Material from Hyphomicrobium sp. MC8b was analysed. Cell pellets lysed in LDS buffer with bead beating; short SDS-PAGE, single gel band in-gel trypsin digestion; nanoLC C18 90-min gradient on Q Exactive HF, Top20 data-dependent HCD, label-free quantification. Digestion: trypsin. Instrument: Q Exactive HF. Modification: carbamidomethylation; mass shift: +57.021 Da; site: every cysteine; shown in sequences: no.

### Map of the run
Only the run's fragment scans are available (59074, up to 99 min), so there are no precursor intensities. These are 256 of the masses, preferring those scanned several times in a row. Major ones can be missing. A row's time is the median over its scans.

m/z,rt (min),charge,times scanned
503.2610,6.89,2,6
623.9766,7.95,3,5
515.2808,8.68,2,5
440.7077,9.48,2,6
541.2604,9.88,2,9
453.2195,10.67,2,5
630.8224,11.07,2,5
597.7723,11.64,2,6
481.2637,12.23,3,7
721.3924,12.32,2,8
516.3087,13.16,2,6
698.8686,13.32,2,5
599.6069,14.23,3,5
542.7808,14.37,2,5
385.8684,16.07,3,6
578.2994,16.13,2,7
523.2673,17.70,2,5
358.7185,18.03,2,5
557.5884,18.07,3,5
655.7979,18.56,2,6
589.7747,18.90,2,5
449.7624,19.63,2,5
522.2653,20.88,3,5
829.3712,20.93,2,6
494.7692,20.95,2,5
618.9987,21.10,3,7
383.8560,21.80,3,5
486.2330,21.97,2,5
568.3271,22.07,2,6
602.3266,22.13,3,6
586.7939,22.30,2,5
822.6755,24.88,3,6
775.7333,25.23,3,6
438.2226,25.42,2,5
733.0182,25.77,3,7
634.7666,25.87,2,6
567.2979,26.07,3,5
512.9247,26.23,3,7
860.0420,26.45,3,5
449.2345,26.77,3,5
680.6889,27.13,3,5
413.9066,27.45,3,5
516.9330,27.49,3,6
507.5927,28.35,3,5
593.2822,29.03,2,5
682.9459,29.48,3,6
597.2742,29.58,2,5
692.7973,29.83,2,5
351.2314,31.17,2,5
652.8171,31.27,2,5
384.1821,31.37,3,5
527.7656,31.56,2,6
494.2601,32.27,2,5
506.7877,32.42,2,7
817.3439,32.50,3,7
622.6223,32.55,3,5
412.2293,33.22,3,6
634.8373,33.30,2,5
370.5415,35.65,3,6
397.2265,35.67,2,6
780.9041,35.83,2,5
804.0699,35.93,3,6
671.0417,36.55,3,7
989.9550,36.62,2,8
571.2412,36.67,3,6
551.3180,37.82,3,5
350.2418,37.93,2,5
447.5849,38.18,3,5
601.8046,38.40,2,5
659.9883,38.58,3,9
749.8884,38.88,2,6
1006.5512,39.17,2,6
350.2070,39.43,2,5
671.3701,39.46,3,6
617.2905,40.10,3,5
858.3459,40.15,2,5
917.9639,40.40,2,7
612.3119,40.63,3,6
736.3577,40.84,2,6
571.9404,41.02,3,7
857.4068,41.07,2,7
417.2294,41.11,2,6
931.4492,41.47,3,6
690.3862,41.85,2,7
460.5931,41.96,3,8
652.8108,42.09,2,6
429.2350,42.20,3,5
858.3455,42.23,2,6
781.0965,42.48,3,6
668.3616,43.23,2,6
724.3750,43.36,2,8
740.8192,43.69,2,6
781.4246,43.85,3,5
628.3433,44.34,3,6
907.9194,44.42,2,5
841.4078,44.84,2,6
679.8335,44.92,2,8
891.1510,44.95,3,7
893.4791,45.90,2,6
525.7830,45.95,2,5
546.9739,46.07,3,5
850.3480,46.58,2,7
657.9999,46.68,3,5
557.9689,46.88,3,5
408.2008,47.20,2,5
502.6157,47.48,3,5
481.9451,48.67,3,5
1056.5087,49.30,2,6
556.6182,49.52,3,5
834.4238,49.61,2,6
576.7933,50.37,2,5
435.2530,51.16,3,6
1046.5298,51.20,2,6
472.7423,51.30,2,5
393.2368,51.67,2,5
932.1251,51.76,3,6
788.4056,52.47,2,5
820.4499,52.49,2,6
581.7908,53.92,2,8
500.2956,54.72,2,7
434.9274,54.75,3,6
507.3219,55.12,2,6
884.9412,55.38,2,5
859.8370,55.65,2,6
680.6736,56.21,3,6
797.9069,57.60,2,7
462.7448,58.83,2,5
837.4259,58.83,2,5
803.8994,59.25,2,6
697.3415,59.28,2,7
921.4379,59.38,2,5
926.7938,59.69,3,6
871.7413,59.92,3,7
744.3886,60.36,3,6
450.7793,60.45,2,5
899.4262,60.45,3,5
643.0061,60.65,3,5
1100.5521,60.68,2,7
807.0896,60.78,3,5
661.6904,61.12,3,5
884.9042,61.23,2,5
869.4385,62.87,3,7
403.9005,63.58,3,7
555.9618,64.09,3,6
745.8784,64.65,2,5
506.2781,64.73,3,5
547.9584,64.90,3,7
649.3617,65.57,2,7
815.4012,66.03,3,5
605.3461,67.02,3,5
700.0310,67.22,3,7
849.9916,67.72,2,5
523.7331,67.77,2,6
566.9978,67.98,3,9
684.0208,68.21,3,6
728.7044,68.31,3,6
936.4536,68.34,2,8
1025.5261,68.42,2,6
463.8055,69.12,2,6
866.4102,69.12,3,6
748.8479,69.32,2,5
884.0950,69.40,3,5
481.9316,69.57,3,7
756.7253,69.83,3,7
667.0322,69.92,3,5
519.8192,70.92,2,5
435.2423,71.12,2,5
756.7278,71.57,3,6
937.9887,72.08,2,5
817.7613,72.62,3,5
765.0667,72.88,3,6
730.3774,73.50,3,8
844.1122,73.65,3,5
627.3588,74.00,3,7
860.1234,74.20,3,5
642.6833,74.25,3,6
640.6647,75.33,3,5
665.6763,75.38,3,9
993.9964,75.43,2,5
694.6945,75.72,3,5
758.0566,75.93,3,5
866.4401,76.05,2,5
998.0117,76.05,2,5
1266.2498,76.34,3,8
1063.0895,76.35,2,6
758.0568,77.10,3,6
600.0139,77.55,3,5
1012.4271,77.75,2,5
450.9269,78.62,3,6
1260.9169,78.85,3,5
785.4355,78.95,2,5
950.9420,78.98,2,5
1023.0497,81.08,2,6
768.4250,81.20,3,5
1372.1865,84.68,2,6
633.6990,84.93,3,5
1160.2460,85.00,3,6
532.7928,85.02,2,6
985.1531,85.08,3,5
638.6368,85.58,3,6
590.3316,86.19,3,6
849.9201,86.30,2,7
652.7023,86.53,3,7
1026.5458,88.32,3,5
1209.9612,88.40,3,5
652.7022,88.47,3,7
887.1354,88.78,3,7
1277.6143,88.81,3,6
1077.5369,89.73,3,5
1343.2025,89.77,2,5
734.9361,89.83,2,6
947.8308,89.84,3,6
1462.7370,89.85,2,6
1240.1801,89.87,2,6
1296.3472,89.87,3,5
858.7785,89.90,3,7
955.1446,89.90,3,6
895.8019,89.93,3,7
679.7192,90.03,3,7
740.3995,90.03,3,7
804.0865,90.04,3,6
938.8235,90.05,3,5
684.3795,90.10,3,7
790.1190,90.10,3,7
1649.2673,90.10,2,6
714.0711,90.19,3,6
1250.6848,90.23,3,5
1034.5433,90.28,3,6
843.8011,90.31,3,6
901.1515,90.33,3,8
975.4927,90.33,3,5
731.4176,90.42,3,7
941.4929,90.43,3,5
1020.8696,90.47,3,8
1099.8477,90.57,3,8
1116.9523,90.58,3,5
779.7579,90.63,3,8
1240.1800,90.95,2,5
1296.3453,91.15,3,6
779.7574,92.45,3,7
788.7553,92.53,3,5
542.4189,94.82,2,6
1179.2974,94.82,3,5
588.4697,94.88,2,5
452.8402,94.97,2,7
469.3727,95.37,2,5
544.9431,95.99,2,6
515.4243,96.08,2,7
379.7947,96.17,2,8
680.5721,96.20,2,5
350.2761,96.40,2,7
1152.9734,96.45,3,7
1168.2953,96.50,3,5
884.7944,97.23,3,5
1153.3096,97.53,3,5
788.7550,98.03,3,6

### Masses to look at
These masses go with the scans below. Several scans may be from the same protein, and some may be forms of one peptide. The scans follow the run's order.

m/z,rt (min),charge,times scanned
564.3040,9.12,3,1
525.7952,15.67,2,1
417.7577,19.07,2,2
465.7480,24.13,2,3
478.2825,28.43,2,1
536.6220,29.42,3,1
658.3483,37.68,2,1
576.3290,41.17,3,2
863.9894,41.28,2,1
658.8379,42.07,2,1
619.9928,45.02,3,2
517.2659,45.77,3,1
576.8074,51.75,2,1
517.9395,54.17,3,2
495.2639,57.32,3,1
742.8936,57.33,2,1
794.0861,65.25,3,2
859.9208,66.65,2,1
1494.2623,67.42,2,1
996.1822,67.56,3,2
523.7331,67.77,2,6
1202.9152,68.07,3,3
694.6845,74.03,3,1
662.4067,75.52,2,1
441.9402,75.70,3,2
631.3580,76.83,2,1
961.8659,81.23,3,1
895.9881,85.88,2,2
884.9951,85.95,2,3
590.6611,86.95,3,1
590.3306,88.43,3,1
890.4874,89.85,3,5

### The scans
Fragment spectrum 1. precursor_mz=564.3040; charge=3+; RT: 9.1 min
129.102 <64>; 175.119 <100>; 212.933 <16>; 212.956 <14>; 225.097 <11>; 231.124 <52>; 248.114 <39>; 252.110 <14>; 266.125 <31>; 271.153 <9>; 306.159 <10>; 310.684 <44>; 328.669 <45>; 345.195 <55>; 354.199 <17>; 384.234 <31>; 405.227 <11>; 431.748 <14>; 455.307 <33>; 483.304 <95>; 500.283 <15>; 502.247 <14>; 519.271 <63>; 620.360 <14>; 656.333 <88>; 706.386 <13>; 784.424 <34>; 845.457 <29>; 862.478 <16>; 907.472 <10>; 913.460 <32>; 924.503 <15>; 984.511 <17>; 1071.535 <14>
Putative IDs:
  RNLVHSAEKHNVMR (confidence 0.99)
Fragment matches:
175.119  y1
225.097  internal HS
252.110  internal HN
271.153  b2
306.159  y2
310.684  b5 2+
328.669  y5 2+
345.195  b6-H2O 2+
354.199  b6 2+
384.234  b3
405.227  y3
455.307  a4
483.304  b4
502.247  y4-NH3
519.271  y4
620.360  b5
656.333  y5
784.424  y6
907.472  b8
913.460  y7
984.511  y8
1071.535  y9

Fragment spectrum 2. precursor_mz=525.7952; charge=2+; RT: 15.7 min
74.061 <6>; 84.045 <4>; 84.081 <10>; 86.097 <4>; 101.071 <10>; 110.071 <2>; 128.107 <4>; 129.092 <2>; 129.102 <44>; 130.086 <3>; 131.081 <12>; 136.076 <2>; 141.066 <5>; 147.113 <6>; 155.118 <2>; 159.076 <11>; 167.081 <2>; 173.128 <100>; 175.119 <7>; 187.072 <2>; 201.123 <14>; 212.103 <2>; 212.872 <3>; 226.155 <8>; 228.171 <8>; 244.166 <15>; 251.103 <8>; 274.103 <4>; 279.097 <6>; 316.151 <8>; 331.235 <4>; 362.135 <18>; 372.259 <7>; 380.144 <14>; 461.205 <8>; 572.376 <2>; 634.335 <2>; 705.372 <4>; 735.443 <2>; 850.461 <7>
Putative IDs:
  TVDYTVKPK (confidence 0.99)
Fragment matches:
74.061  a1
84.081  immonium K-NH3
129.102  y1-H2O
130.086  y1-NH3
136.076  immonium Y
147.113  y1
173.128  a2
201.123  b2
226.155  y2-H2O
228.171  internal VK
244.166  y2
251.103  internal DY-CO
279.097  internal DY
316.151  b3
362.135  internal DYT-H2O
372.259  y3
380.144  internal DYT
461.205  b4-H2O
572.376  y5
735.443  y6
850.461  y7

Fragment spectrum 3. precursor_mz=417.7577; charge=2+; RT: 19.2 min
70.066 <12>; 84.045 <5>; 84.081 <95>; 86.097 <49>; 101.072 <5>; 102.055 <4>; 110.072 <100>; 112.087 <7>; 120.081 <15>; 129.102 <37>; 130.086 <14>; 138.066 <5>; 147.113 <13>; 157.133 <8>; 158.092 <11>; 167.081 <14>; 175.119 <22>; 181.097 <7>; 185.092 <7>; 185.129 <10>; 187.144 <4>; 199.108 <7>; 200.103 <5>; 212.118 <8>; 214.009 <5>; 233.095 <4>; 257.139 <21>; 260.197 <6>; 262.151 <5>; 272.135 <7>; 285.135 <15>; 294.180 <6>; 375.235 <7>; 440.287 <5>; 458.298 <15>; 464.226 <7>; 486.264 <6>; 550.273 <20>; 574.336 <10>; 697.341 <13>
Putative IDs:
  KTFPTLK (confidence 0.95)
Fragment matches:
70.066  immonium P
84.081  immonium K-NH3
86.097  immonium L/I
120.081  immonium F
129.102  y1-H2O
130.086  y1-NH3
147.113  y1
260.197  y2
294.180  y5-H2O 2+
440.287  y4-H2O
458.298  y4

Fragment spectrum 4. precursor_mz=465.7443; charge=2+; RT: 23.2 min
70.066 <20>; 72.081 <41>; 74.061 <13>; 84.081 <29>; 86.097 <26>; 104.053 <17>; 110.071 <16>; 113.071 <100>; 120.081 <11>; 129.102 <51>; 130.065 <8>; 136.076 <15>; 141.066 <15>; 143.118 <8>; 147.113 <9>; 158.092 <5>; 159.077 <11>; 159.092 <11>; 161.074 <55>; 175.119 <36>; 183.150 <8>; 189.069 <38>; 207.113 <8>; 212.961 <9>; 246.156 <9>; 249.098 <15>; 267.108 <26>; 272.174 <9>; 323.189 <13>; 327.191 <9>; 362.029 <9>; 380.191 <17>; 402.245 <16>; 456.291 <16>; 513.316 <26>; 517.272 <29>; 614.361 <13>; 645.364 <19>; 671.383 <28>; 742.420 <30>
Putative IDs:
  GMAGTGPIAR (confidence 0.99)
Fragment matches:
70.066  immonium P
74.061  immonium T
86.097  immonium L/I
104.053  immonium M
158.092  y1-NH3
161.074  a2
175.119  y1
189.069  b2
246.156  y2
327.191  y7-H2O 2+
456.291  y4
513.316  y5
614.361  y6
671.383  y7
742.420  y8

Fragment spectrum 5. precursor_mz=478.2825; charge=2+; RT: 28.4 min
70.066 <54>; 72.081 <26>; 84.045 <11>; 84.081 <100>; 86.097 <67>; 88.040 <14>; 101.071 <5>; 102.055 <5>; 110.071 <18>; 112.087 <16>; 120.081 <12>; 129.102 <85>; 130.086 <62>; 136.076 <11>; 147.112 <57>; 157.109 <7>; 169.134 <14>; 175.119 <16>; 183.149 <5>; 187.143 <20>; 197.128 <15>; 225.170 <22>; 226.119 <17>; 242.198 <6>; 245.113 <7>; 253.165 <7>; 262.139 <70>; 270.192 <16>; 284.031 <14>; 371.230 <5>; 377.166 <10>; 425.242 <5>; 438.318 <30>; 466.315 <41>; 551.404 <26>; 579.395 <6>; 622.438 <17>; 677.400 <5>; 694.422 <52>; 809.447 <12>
Putative IDs:
  RLPVIDDK (confidence 0.99)
Fragment matches:
70.066  immonium P
72.081  immonium V
84.081  immonium K-NH3
86.097  immonium L/I
88.040  immonium D
112.087  immonium R-NH3
129.102  y1-H2O
130.086  y1-NH3
147.112  y1
169.134  internal PV-CO
197.128  internal PV
242.198  a2
245.113  y2-NH3
253.165  b2-NH3
262.139  y2
270.192  b2
377.166  y3
425.242  internal PVID
438.318  a4
466.315  b4
551.404  a5
579.395  b5
677.400  b6-NH3
694.422  b6
809.447  b7

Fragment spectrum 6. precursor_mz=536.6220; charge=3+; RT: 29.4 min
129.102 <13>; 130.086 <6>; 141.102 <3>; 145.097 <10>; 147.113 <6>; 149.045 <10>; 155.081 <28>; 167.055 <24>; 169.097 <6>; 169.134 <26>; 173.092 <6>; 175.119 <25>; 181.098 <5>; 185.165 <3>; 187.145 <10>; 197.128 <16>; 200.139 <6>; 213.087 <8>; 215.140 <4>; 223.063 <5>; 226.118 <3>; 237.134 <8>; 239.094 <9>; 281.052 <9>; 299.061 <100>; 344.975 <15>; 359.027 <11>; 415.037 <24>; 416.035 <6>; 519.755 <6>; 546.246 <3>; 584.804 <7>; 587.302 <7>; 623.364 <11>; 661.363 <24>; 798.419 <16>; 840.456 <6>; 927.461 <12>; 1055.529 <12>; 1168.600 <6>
Putative IDs:
  ATAPVLQEHGNTLTR (confidence 0.99)
Fragment matches:
145.097  a2
155.081  b2-H2O
173.092  b2
175.119  y1
226.118  b3-H2O
519.755  y9-NH3 2+
584.804  y10 2+
661.363  y6
798.419  y7
927.461  y8
1055.529  y9
1168.600  y10

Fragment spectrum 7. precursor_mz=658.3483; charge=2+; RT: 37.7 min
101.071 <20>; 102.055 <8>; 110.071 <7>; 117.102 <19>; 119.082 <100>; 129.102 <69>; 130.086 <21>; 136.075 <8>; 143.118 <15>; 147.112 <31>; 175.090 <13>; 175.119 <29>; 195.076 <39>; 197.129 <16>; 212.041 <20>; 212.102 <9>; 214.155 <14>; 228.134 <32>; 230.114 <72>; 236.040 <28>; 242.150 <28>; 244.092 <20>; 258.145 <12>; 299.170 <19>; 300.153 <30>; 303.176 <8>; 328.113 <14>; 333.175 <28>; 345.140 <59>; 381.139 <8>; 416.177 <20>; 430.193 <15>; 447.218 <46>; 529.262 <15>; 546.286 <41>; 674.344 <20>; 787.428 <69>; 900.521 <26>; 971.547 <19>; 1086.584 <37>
Putative IDs:
  TQDAILQVNDAK (confidence 0.99)
Fragment matches:
101.071  immonium Q
129.102  y1-H2O
130.086  y1-NH3
147.112  y1
212.102  b2-H2O
214.155  internal LQ-CO
228.134  internal QV
230.114  b2
242.150  internal LQ
244.092  internal QD
300.153  internal DAI
328.113  b3-NH3
333.175  y3
345.140  b3
416.177  b4
430.193  y4-NH3
447.218  y4
529.262  b5
546.286  y5
674.344  y6
787.428  y7
971.547  y9
1086.584  y10

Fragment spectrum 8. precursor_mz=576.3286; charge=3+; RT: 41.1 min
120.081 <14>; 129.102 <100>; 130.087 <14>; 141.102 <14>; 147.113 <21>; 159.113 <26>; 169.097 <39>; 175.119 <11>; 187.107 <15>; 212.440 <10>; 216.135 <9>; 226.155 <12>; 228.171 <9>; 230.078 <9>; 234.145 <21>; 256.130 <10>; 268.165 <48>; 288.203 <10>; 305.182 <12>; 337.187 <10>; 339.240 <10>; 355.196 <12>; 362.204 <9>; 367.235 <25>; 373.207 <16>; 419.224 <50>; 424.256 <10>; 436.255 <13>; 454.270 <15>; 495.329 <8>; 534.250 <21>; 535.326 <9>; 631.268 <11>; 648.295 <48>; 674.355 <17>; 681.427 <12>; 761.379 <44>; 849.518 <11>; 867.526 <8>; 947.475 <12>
Putative IDs: no confident match

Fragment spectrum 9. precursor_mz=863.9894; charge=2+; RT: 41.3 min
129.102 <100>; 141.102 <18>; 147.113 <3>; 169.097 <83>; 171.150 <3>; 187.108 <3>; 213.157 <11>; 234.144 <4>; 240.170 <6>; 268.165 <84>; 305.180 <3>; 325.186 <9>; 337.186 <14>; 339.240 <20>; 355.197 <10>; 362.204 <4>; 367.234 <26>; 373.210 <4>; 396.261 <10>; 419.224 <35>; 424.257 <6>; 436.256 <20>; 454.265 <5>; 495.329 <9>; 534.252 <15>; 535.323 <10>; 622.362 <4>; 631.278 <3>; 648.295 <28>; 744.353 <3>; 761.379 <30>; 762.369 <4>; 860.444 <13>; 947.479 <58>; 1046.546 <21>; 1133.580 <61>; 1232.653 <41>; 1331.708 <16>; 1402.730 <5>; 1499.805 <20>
Putative IDs: no reliable match

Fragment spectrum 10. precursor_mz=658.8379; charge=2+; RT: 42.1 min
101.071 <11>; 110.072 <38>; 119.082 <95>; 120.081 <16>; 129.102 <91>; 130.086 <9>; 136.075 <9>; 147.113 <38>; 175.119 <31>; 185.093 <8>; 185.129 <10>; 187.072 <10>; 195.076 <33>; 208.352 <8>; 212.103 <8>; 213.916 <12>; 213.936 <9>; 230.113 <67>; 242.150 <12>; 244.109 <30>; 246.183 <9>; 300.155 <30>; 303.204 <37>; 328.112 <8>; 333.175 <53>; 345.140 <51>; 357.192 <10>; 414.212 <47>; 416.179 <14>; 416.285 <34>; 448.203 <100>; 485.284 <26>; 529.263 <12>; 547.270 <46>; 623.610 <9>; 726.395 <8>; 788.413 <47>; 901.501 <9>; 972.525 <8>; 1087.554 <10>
Against scan 7, this peptide measures about 0.98 Da heavier. Recurring here: that scan's b2, b3, b4, b5, y1 and y3. Moved by the same mass: scan 7's y4 to 448.203, y5 to 547.270, y7 to 788.413, y9 to 972.525, y10 to 1087.554.
Putative IDs:
  TQDAILQVN[+0.9840]DAK (confidence 0.99)
Fragment matches:
101.071  immonium Q
129.102  y1-H2O
130.086  y1-NH3
147.113  y1
185.129  internal AI
187.072  internal DA
212.103  b2-H2O
230.113  b2
242.150  internal LQ
300.155  internal DAI
328.112  b3-NH3
333.175  y3
345.140  b3
416.179  b4
448.203  y4
529.263  b5
547.270  y5
788.413  y7
901.501  y8
972.525  y9
1087.554  y10

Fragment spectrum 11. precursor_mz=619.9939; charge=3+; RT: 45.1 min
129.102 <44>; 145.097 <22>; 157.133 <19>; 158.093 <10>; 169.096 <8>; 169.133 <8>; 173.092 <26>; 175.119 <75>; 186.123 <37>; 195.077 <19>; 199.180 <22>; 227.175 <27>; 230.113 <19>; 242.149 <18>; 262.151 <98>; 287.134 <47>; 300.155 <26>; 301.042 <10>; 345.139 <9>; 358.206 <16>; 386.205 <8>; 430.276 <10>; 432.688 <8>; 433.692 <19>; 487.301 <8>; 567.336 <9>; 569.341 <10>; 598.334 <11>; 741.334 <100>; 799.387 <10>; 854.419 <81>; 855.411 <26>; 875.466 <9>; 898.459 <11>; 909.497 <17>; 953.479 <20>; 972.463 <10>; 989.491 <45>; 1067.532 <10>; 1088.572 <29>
Putative IDs:
  TQDAILQVNDAKVAD[+14.0157]SR (confidence 0.15)
  TQDAILQVND[+14.0157]AKVADSR (confidence 0.15)
Fragment matches (top candidate):
158.093  y1-NH3
175.119  y1
230.113  b2
262.151  y2
300.155  internal DAI
345.139  b3
875.466  y8
972.463  y9-NH3
989.491  y9
1088.572  y10

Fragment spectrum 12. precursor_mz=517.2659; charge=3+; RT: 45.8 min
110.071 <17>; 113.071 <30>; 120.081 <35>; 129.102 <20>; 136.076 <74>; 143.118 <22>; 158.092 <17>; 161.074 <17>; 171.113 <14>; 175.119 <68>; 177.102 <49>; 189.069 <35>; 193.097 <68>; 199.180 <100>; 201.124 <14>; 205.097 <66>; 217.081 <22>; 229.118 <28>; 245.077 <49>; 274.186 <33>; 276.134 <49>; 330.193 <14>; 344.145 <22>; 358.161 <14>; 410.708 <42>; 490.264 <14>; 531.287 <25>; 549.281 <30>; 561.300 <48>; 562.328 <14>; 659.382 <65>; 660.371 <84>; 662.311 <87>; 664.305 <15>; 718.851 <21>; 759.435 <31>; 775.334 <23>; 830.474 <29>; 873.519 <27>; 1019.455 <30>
Putative IDs:
  LIGMVTDRDITCR (confidence 0.99)
Fragment matches:
158.092  y1-NH3
175.119  y1
199.180  a2
410.708  y6 2+
549.281  y4
662.311  y11 2+
664.305  y5
718.851  y12 2+
1019.455  y8-NH3

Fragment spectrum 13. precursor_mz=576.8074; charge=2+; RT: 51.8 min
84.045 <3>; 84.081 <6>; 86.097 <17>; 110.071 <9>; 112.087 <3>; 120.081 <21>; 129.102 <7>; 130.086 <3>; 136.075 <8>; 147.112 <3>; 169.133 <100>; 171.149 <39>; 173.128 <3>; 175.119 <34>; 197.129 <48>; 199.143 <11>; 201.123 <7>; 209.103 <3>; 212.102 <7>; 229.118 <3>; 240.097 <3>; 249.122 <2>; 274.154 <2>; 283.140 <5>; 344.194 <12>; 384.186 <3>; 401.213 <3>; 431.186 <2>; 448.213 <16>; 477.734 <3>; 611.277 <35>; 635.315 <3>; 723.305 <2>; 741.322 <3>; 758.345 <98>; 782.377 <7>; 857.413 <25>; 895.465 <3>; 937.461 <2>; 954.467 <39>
Putative IDs:
  VVPVFYGTDR (confidence 0.99)
Fragment matches:
112.087  immonium R-NH3
120.081  immonium F
136.075  immonium Y
169.133  internal VP-CO
171.149  a2
175.119  y1
197.129  internal VP
199.143  b2
344.194  internal PVF
431.186  y4-NH3
448.213  y4
477.734  y8 2+
611.277  y5
741.322  y6-NH3
758.345  y6
857.413  y7
954.467  y8

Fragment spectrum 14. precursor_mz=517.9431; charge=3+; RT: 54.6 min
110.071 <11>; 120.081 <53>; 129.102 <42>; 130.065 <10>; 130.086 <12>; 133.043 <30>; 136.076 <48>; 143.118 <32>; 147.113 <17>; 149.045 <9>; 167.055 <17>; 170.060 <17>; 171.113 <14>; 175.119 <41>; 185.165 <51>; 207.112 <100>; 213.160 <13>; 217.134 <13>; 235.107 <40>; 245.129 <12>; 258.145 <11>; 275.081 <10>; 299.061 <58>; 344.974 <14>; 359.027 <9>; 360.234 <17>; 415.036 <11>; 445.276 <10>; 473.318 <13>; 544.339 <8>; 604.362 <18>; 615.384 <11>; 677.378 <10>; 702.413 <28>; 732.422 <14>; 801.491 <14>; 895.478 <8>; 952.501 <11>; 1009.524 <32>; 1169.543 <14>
Putative IDs:
  VLGLCGGYQMLGKR (confidence 0.99)
Fragment matches:
133.043  immonium C(cam)
136.076  immonium Y
175.119  y1
185.165  a2
213.160  b2
275.081  internal CGG
360.234  y3
473.318  y4
604.362  y5
732.422  y6
895.478  y7
952.501  y8
1009.524  y9
1169.543  y10

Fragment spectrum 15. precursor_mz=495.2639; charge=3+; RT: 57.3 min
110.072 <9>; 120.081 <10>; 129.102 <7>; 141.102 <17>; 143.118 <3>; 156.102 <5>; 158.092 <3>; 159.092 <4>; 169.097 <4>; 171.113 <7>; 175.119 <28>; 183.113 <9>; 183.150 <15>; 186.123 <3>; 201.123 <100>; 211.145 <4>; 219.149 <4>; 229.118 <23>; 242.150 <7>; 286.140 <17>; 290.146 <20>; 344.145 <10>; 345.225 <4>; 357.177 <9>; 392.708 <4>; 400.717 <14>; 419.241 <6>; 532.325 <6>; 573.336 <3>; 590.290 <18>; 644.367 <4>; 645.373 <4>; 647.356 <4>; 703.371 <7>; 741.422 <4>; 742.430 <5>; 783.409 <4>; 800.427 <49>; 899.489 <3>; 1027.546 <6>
Putative IDs:
  DLDIGALPVGKDDR (confidence 0.99)
Fragment matches:
143.118  internal IG-CO
158.092  y1-NH3
171.113  internal IG
175.119  y1
183.150  internal LP-CO
186.123  internal GK
201.123  a2
211.145  internal LP
229.118  b2
242.150  internal IGA
286.140  internal DIG
290.146  y2
344.145  b3
357.177  internal DIGA
590.290  y5
899.489  y8
1027.546  y10

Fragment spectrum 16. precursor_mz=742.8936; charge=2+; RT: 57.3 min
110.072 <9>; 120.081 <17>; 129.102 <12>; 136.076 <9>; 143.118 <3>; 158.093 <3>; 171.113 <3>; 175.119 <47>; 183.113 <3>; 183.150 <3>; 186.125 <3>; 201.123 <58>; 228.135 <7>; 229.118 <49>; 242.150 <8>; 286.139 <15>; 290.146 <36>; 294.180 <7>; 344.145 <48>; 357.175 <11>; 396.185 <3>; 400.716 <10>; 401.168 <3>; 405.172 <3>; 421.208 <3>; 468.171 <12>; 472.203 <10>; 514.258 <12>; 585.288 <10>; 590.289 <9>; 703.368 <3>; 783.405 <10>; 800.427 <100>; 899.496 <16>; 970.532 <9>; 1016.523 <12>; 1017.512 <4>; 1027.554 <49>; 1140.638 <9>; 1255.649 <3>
Putative IDs:
  DLDIGALPVGKDDR at M+1 (confidence 0.99)
Fragment matches:
143.118  internal IG-CO
158.093  y1-NH3
171.113  internal IG
175.119  y1
186.125  internal GK
201.123  a2
229.118  b2
242.150  internal IGA
286.139  internal DIG
290.146  y2
344.145  b3
357.175  internal DIGA
405.172  y3
585.288  b6
590.289  y5
899.496  y8
970.532  y9
1027.554  y10
1140.638  y11

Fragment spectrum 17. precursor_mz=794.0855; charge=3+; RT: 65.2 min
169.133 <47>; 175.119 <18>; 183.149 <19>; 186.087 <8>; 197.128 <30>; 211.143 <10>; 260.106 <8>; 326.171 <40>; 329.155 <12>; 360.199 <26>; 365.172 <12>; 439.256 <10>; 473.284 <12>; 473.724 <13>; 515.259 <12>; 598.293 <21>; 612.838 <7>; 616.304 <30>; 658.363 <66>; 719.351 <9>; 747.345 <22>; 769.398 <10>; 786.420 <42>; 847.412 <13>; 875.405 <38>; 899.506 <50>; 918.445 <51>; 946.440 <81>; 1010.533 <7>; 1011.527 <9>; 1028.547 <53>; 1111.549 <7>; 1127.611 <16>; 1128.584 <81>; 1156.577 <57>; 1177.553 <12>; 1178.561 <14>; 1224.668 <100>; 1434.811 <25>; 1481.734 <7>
Putative IDs:
  RGDSVTMQAPLPVELQGQIGQR (confidence 0.99)
Fragment matches:
169.133  internal PV-CO
175.119  y1
183.149  internal PL-CO
186.087  internal QG
197.128  internal PV
211.143  internal PL
260.106  internal MQ
326.171  internal PVE
329.155  b3
360.199  y3
365.172  b7-H2O 2+
439.256  internal LPVE
473.284  y4
473.724  b9 2+
515.259  b5
598.293  b6-H2O
612.838  y11 2+
616.304  b6
658.363  y6
719.351  a7
747.345  b7
769.398  y7-NH3
786.420  y7
847.412  a8
875.405  b8
899.506  y8
918.445  a9
946.440  b9
1010.533  y9-H2O
1011.527  y9-NH3
1028.547  y9
1127.611  y10
1128.584  a11
1156.577  b11
1224.668  y11
1434.811  y13
1481.734  b14

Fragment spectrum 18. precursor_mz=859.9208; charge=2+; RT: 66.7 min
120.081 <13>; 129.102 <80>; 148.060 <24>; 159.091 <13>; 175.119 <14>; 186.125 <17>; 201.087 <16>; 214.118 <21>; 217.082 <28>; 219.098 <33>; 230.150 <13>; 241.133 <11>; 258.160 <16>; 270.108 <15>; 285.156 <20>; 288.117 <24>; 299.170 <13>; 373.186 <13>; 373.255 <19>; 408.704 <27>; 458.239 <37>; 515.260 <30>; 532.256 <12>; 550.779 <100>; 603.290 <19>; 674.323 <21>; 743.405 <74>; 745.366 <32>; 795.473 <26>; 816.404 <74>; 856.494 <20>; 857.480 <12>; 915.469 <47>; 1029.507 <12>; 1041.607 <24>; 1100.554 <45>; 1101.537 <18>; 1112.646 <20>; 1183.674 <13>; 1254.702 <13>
Putative IDs:
  KGGSAMAAAAVNALASEAE (confidence 0.99)
Fragment matches:
148.060  y1
186.125  b2
201.087  y2-H2O
214.118  internal VN
217.082  internal SE
219.098  y2
270.108  internal ASE-H2O
285.156  internal AVN
288.117  internal ASE
299.170  internal NAL
373.186  b9 2+
408.704  b10 2+
458.239  b11 2+
515.260  b12 2+
532.256  b6
550.779  b13 2+
603.290  b7
674.323  b8
745.366  b9
816.404  b10
915.469  b11
1029.507  b12
1100.554  b13

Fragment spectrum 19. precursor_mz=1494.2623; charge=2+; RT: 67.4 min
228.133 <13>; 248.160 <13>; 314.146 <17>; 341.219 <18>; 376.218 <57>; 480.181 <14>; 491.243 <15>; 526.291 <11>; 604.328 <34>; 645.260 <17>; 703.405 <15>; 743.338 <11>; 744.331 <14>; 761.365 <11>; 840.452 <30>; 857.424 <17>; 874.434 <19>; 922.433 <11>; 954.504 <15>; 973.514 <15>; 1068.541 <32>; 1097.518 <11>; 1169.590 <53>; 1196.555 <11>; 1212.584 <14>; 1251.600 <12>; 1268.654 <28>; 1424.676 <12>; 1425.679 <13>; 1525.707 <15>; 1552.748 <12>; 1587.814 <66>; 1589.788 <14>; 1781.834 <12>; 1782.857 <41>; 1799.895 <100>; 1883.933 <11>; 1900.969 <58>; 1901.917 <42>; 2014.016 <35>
Putative IDs:
  IVQGQGSGFVITPDGYVVTNNHVIDGATK at M+1 (confidence 0.99)
Fragment matches:
228.133  internal VQ
248.160  y2
314.146  internal QGQ
341.219  b3
376.218  y4
491.243  y5
526.291  b5
604.328  y6
703.405  y7
840.452  y8
857.424  b9-NH3
874.434  b9
954.504  y9
973.514  b10
1068.541  y10
1169.590  y11
1268.654  y12
1587.814  y15
1782.857  y17-NH3
1799.895  y17
1883.933  y18-NH3
1900.969  y18
2014.016  y19

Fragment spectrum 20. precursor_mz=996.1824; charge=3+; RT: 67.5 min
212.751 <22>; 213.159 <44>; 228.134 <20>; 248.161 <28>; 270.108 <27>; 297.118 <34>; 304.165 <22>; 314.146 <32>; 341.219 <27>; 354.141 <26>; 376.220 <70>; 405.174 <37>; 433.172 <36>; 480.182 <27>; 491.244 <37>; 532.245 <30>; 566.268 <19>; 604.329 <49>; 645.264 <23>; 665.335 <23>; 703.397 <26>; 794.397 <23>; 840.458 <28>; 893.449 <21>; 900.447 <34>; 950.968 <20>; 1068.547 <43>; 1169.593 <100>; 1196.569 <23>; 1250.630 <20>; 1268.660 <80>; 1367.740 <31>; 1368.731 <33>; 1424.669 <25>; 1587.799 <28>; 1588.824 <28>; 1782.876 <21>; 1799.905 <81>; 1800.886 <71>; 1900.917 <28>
Putative IDs:
  IVQGQGSGFVITPDGYVVTNNHVIDGATK (confidence 0.99)
Fragment matches:
213.159  b2
228.134  internal VQ
248.161  y2
270.108  internal PDG
304.165  internal GFV
314.146  internal QGQ
341.219  b3
376.220  y4
433.172  internal PDGY
491.244  y5
604.329  y6
703.397  y7
794.397  y15 2+
840.458  y8
900.447  y17 2+
950.968  y18 2+
1068.547  y10
1169.593  y11
1250.630  y12-H2O
1268.660  y12
1367.740  y13
1587.799  y15
1782.876  y17-NH3
1799.905  y17
1900.917  y18

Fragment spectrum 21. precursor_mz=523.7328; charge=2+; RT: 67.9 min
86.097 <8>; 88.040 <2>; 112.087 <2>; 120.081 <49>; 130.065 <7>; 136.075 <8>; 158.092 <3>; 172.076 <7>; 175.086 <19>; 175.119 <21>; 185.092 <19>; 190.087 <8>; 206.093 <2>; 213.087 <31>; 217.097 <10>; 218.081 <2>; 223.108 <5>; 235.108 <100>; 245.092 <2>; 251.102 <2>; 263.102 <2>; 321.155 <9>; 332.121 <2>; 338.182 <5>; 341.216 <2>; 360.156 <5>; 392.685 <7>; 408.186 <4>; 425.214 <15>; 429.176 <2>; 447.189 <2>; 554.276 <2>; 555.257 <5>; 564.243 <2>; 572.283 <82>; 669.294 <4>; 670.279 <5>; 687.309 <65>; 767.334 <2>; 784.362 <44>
Putative IDs:
  DFPDFSYR (confidence 0.99)
Fragment matches:
88.040  a1
112.087  immonium R-NH3
120.081  immonium F
136.075  immonium Y
158.092  y1-NH3
175.119  y1
185.092  internal PD-CO
213.087  internal PD
223.108  internal SY-CO
235.108  a2
245.092  b2-H2O
251.102  internal SY
263.102  b2
321.155  y2-NH3
338.182  y2
360.156  b3
392.685  y6 2+
408.186  y3-NH3
425.214  y3
447.189  internal PDFS
554.276  y4-H2O
555.257  y4-NH3
572.283  y4
669.294  y5-H2O
670.279  y5-NH3
687.309  y5
767.334  y6-NH3
784.362  y6

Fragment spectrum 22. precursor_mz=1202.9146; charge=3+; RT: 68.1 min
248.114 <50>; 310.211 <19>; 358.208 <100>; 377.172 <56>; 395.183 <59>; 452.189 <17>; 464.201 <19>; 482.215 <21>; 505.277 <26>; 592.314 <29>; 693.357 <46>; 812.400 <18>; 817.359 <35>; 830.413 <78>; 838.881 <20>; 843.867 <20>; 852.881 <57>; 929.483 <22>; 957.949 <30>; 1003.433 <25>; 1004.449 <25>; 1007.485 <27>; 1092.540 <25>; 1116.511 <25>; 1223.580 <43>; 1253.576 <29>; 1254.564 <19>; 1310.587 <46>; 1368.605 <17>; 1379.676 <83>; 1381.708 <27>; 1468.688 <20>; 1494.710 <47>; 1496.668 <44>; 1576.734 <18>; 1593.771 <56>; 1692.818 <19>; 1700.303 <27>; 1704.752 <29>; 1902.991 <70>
Putative IDs:
  HAWSFSTGELHGHEGAPLVIGDVMYVHSSFPNK (confidence 0.90)
Fragment matches:
310.211  internal PLV
358.208  y3
377.172  b3-H2O
395.183  b3
464.201  b4-H2O
482.215  b4
505.277  y4
592.314  y5
817.359  b7
843.867  b16-H2O 2+
852.881  b16 2+
957.949  b18 2+
1003.433  b9
1007.485  b19 2+
1092.540  b21 2+
1116.511  b10
1253.576  b11
1310.587  b12
1576.734  y14-NH3
1593.771  y14
1692.818  y15
1704.752  b16
1902.991  y17

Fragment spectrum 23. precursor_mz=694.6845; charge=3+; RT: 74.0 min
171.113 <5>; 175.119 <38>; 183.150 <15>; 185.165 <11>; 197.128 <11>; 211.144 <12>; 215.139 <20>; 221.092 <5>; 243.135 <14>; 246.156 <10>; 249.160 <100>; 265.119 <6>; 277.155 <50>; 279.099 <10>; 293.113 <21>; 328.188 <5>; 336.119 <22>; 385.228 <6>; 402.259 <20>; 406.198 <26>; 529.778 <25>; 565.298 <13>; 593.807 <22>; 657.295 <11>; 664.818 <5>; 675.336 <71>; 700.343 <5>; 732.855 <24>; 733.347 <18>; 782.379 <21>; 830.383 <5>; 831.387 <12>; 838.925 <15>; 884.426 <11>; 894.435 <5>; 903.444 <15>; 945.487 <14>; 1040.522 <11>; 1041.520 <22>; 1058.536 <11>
Putative IDs:
  LYELVDYGAPLMAEDARR (confidence 0.99)
Fragment matches:
175.119  y1
183.150  internal PL-CO
211.144  internal PL
215.139  internal EL-CO
221.092  internal YG
243.135  internal EL
249.160  a2
265.119  internal YE-CO
277.155  b2
279.099  internal DY
293.113  internal YE
328.188  internal LVD
336.119  internal DYG
385.228  y3-NH3
402.259  y3
406.198  b3
529.778  y9 2+
565.298  y10 2+
593.807  y11 2+
657.295  internal PLMAED
675.336  y12 2+
700.343  y6-NH3
732.855  y13 2+
782.379  y14 2+
830.383  y7-H2O
831.387  y7-NH3
838.925  y15 2+
894.435  y16-H2O 2+
903.444  y16 2+
1040.522  y9-H2O
1041.520  y9-NH3
1058.536  y9

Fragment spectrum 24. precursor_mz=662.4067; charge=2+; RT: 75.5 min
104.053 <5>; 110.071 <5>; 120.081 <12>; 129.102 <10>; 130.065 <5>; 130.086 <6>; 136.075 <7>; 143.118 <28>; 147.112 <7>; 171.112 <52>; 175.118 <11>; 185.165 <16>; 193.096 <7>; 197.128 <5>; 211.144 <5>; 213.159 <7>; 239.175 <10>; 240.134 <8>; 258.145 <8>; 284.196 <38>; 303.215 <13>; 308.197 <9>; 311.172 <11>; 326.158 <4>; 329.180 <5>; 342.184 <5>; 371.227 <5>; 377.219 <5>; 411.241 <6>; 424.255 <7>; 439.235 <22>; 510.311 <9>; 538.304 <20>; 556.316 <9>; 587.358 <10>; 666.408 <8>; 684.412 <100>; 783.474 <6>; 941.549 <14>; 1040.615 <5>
Putative IDs:
  AVLVSAVPPLMVK (confidence 0.99)
Fragment matches:
104.053  immonium M
129.102  y1-H2O
130.086  y1-NH3
143.118  a2
147.112  y1
171.112  b2
185.165  internal VL-CO
197.128  internal VP
211.144  internal PL
213.159  internal VL
240.134  internal VSA-H2O
258.145  internal VSA
284.196  b3
308.197  internal PPL
342.184  internal PLM
371.227  internal LVSA
377.219  y3
439.235  internal PPLM
538.304  internal PPLMV
587.358  y5
684.412  y6
783.474  y7
941.549  y9
1040.615  y10

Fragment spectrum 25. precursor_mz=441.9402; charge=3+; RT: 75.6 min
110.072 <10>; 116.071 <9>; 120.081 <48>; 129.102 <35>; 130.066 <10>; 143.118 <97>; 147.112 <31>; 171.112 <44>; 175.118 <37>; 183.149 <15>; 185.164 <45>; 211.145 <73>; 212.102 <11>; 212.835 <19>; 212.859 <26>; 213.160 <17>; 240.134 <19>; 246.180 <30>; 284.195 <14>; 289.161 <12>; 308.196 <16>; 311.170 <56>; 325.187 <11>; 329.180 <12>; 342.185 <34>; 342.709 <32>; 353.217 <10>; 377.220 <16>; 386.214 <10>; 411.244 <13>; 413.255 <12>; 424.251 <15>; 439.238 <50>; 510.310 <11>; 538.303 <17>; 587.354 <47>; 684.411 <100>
Same neutral mass as scan 24, at another charge and at about the same time. Recurring here: that scan's b2, b3, y1, y3, y5 and y6.
Putative IDs:
  AVLVSAVPPLMVK (confidence 0.99)
Fragment matches:
129.102  y1-H2O
143.118  a2
147.112  y1
171.112  b2
246.180  y2
284.195  b3
308.196  internal PPL
342.185  internal PLM
342.709  y6 2+
377.220  y3
439.238  internal PPLM
538.303  internal PPLMV
587.354  y5
684.411  y6

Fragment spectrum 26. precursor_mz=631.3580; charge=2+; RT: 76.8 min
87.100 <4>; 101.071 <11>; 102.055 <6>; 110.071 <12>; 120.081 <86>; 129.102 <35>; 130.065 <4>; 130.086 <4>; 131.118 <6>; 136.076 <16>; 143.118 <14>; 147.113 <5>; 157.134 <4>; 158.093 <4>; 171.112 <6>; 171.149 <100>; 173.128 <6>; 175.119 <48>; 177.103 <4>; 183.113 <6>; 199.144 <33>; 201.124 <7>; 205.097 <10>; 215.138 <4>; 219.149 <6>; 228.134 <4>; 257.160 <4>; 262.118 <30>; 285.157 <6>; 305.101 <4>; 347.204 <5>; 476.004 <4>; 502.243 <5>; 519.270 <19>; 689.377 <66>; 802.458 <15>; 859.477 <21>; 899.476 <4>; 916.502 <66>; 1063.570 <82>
Putative IDs:
  VVFGGLGINMVR (confidence 0.99)
Fragment matches:
120.081  immonium F
143.118  internal GL-CO
158.093  y1-NH3
171.112  internal GL
171.149  a2
175.119  y1
177.103  internal FG-CO
199.144  b2
205.097  internal FG
228.134  internal IN
257.160  y2-NH3
262.118  internal FGG
285.157  internal GIN
502.243  y4-NH3
519.270  y4
689.377  y6
802.458  y7
859.477  y8
899.476  y9-NH3
916.502  y9
1063.570  y10

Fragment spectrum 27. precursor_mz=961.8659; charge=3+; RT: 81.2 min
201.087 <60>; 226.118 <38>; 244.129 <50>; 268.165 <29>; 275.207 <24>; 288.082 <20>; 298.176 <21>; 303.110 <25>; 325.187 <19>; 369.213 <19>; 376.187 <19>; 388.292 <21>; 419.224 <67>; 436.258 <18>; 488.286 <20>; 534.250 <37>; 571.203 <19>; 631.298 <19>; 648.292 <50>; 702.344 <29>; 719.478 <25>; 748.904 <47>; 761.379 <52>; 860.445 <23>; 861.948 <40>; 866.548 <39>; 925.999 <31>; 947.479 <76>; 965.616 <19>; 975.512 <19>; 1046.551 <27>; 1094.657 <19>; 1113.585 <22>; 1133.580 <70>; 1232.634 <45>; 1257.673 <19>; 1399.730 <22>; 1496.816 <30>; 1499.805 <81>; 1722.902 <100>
Putative IDs: no reliable match

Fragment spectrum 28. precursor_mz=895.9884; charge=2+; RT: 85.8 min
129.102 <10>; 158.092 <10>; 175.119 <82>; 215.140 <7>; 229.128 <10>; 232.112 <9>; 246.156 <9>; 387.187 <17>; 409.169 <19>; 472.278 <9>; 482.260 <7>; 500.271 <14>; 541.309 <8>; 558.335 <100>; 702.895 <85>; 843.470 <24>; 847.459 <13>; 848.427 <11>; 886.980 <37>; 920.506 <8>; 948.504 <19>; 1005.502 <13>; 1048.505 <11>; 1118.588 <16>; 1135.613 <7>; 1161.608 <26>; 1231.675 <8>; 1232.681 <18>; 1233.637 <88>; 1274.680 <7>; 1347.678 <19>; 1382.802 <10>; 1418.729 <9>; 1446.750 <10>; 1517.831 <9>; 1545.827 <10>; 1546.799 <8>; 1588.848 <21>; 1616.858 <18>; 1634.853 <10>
Putative IDs:
  ASIDLLLAEGIDNVVAR with a sodium ion in place of a proton (+21.982 Da); the site is not settled (confidence 0.90)
Fragment matches:
158.092  y1-NH3
175.119  y1
229.128  y2-NH3
246.156  y2
387.187  b4
472.278  a5
482.260  b5-H2O
500.271  b5
541.309  y5-NH3
558.335  y5
702.895  y13 2+
843.470  y8
886.980  precursor-H2O 2+
920.506  a9
948.504  b9
1048.505  y10-NH3
1233.637  b12
1274.680  y12-NH3
1347.678  b13
1446.750  b14
1545.827  b15
1588.848  a16
1616.858  b16

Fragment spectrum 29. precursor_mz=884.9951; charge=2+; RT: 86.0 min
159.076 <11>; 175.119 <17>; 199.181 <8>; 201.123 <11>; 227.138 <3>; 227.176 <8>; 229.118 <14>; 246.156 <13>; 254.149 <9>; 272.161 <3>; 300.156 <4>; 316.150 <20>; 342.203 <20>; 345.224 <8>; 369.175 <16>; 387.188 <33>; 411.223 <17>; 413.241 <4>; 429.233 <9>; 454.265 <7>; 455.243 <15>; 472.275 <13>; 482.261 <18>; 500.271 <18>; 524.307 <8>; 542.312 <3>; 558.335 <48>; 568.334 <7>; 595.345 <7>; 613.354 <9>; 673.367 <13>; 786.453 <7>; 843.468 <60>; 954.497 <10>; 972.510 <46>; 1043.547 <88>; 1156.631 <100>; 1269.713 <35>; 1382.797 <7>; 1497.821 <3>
Against scan 28, the neutral mass is about 21.99 Da lighter. Recurring here: that scan's b4, b5, y1, y2, y5 and y8.
Putative IDs:
  ASIDLLLAEGIDNVVAR (confidence 0.99)
Fragment matches:
159.076  b2
175.119  y1
199.181  internal LL-CO
201.123  internal SI
227.176  internal LL
229.118  internal ID
246.156  y2
254.149  b3-H2O
272.161  b3
300.156  internal EGI
316.150  internal SID
342.203  internal IDL
345.224  y3
369.175  b4-H2O
387.188  b4
429.233  internal SIDL
472.275  a5
482.261  b5-H2O
500.271  b5
558.335  y5
595.345  b6-H2O
613.354  b6
673.367  y6
786.453  y7
843.468  y8
954.497  y9-H2O
972.510  y9
1043.547  y10
1156.631  y11
1269.713  y12
1382.797  y13
1497.821  y14

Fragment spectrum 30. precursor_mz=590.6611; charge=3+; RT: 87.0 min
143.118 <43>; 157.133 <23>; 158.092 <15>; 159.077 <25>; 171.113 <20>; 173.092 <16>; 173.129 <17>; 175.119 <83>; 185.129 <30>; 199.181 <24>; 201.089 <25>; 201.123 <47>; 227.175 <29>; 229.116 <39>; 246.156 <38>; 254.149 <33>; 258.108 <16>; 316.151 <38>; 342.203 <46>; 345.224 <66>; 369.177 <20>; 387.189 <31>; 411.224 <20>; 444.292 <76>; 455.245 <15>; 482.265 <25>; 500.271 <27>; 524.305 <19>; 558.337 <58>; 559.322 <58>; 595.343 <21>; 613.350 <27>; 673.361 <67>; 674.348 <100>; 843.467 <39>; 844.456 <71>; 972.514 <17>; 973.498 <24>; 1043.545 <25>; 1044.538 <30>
Relative to scan 29, the neutral mass is about 0.99 Da heavier. The peaks in common include that scan's b2, b4, b5, b6, y1, y2 and y3. Shifted by that mass: that scan's y5 to 559.322, y6 to 674.348, y8 to 844.456, y9 to 973.498, y10 to 1044.538.
Putative IDs:
  ASIDLLLAEGIDN[+0.9840]VVAR (confidence 0.95)
Fragment matches:
143.118  internal GI-CO
157.133  internal LA-CO
158.092  y1-NH3
159.077  b2
171.113  internal GI
173.092  internal AE-CO
173.129  internal SI-CO
175.119  y1
185.129  internal LA
199.181  internal LL-CO
201.089  internal AE
201.123  internal SI
227.175  internal LL
246.156  y2
254.149  b3-H2O
258.108  internal AEG
316.151  internal SID
342.203  internal IDL
345.224  y3
369.177  b4-H2O
387.189  b4
444.292  y4
482.265  b5-H2O
500.271  b5
559.322  y5
595.343  b6-H2O
613.350  b6
674.348  y6
844.456  y8
973.498  y9
1044.538  y10

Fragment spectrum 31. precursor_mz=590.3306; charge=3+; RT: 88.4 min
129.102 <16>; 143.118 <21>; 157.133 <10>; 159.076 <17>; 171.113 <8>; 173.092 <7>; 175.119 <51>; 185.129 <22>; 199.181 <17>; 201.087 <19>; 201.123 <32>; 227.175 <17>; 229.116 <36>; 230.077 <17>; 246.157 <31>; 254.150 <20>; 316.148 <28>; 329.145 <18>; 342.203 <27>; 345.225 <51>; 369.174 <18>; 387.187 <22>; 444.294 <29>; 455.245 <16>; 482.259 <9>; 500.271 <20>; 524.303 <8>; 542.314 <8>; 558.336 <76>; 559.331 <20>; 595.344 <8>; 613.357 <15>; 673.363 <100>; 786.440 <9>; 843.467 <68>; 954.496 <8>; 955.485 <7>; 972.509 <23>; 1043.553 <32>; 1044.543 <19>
The same neutral mass as scan 29, at another charge, but 2 min later. Shared peaks include that scan's y2, y3, y5, y6, y7, y8, y9 and y10.
Putative IDs:
  ASIDLLLAEGIDNVVAR (confidence 0.99)
Fragment matches:
143.118  internal GI-CO
157.133  internal LA-CO
159.076  b2
171.113  internal GI
173.092  internal AE-CO
175.119  y1
185.129  internal LA
199.181  internal LL-CO
201.087  internal AE
201.123  internal SI
227.175  internal LL
229.116  internal ID
230.077  internal DN
246.157  y2
254.150  b3-H2O
316.148  internal SID
329.145  internal DNV
342.203  internal IDL
345.225  y3
369.174  b4-H2O
387.187  b4
444.294  y4
482.259  b5-H2O
500.271  b5
558.336  y5
595.344  b6-H2O
613.357  b6
673.363  y6
786.440  y7
843.467  y8
954.496  y9-H2O
955.485  y9-NH3
972.509  y9
1043.553  y10

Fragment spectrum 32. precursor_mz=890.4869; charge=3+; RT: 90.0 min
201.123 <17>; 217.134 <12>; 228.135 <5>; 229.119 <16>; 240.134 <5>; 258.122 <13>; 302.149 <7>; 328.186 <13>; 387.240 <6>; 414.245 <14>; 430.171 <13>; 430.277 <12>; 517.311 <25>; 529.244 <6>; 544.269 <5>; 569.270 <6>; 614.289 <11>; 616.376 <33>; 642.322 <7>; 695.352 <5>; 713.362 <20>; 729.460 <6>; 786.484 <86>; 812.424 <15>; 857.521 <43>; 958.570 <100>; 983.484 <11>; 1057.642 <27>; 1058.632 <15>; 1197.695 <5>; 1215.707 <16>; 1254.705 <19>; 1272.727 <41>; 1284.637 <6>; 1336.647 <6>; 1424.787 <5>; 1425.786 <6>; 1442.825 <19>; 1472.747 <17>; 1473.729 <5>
Putative IDs:
  VGDWALAVGNPFGLGGTVTAGIVSALAR (confidence 0.99)
Fragment matches:
201.123  internal TV
228.135  internal AVG
258.122  internal WA
302.149  internal PFG
430.171  internal GDWA
430.277  y4
517.311  y5
529.244  b5
616.376  y6
642.322  b6
695.352  b7-H2O
713.362  b7
729.460  y7
786.484  y8
812.424  b8
857.521  y9
958.570  y10
983.484  b10
1057.642  y11
1197.695  y13-H2O
1215.707  y13
1254.705  y14-H2O
1272.727  y14
1284.637  b13
1425.786  y16-NH3
1442.825  y16

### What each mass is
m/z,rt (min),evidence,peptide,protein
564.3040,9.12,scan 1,RNLVHSAEKHNVMR,-
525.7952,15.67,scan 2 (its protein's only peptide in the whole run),TVDYTVKPK,AsmA family protein (N0BA74) (rests on one peptide)
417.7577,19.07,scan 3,KTFPTLK,Probable periplasmic serine endoprotease DegP-like (A0A1I7NWZ0)
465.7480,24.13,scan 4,GMAGTGPIAR,Pimeloyl-ACP methyl ester carboxylesterase (A0A1I7MTZ6)
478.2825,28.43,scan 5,RLPVIDDK,CBS domain-containing protein (N0B0B0)
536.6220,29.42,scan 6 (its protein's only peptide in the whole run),ATAPVLQEHGNTLTR,hmp (rests on one peptide)
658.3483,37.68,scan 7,TQDAILQVNDAK,a variant or close relative of Probable periplasmic serine endoprotease DegP-like (A0A1I7NWZ0)
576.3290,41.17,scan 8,unknown,-
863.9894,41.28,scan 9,unknown,-
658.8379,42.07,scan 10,TQDAILQVN[+0.9840]DAK,a variant or close relative of Probable periplasmic serine endoprotease DegP-like (A0A1I7NWZ0)
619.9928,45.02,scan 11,TQDAILQVNDAKVAD[+14.0157]SR (only a guess),"a variant or close relative of Probable periplasmic serine endoprotease DegP-like (A0A1I7NWZ0), if the peptide is right"
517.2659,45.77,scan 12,LIGMVTDRDITCR,CBS domain-containing protein (N0B0B0)
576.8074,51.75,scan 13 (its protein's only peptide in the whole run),VVPVFYGTDR,Esterase/lipase superfamily enzyme (A0A1I7NIR3) (rests on one peptide)
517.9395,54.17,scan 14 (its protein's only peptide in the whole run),VLGLCGGYQMLGKR,cobQ (rests on one peptide)
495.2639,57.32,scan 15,DLDIGALPVGKDDR,CBS domain-containing protein (N0B0B0)
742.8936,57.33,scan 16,DLDIGALPVGKDDR at M+1,CBS domain-containing protein (N0B0B0)
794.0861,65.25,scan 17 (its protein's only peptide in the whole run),RGDSVTMQAPLPVELQGQIGQR,Anti-sigma factor NepR domain-containing protein (A0A1I7MW34) (rests on one peptide)
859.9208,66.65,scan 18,KGGSAMAAAAVNALASEAE,Precorrin-8X methylmutase (A0A1I7MVY2)
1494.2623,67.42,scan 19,IVQGQGSGFVITPDGYVVTNNHVIDGATK at M+1,Probable periplasmic serine endoprotease DegP-like (A0A1I7NWZ0)
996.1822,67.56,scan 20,IVQGQGSGFVITPDGYVVTNNHVIDGATK,Probable periplasmic serine endoprotease DegP-like (A0A1I7NWZ0)
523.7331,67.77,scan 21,DFPDFSYR,Lectin-like protein BA14k (A0A1I7NF87)
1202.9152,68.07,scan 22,HAWSFSTGELHGHEGAPLVIGDVMYVHSSFPNK,-
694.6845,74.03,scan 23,LYELVDYGAPLMAEDARR,Pimeloyl-ACP methyl ester carboxylesterase (A0A1I7MTZ6)
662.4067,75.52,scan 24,AVLVSAVPPLMVK,Non-heme chloroperoxidase (A0A1I7NQU7)
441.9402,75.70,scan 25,AVLVSAVPPLMVK,Non-heme chloroperoxidase (A0A1I7NQU7)
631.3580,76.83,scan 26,VVFGGLGINMVR,Pimeloyl-ACP methyl ester carboxylesterase (A0A1I7MTZ6)
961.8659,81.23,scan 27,unknown,-
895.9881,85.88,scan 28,ASIDLLLAEGIDNVVAR + a sodium ion in place of a proton (+21.982 Da) (site open),-
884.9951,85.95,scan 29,ASIDLLLAEGIDNVVAR,-
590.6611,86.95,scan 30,ASIDLLLAEGIDN[+0.9840]VVAR,-
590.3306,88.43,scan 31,ASIDLLLAEGIDNVVAR,-
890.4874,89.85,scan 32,VGDWALAVGNPFGLGGTVTAGIVSALAR,Probable periplasmic serine endoprotease DegP-like (A0A1I7NWZ0)

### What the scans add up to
- Scans 3, 7, 10, 19, 20 and 32: 4 peptides of Probable periplasmic serine endoprotease DegP-like (SAMN04488557_4199, A0A1I7NWZ0, Hyphomicrobium facile) or of its close relatives. Scan 11 may belong here too.
- Scans 4, 23 and 26: 3 peptides of Pimeloyl-ACP methyl ester carboxylesterase (SAMN04488557_0205, A0A1I7MTZ6, Hyphomicrobium facile). These scans cover residues 70-87 and 123-144 of its 255 residues.
- Scans 5, 12, 15 and 16: 3 peptides of CBS domain-containing protein (HYPDE_23258, N0B0B0, Hyphomicrobium denitrificans). These scans cover residues 29-55 and 99-106 of its 139 residues.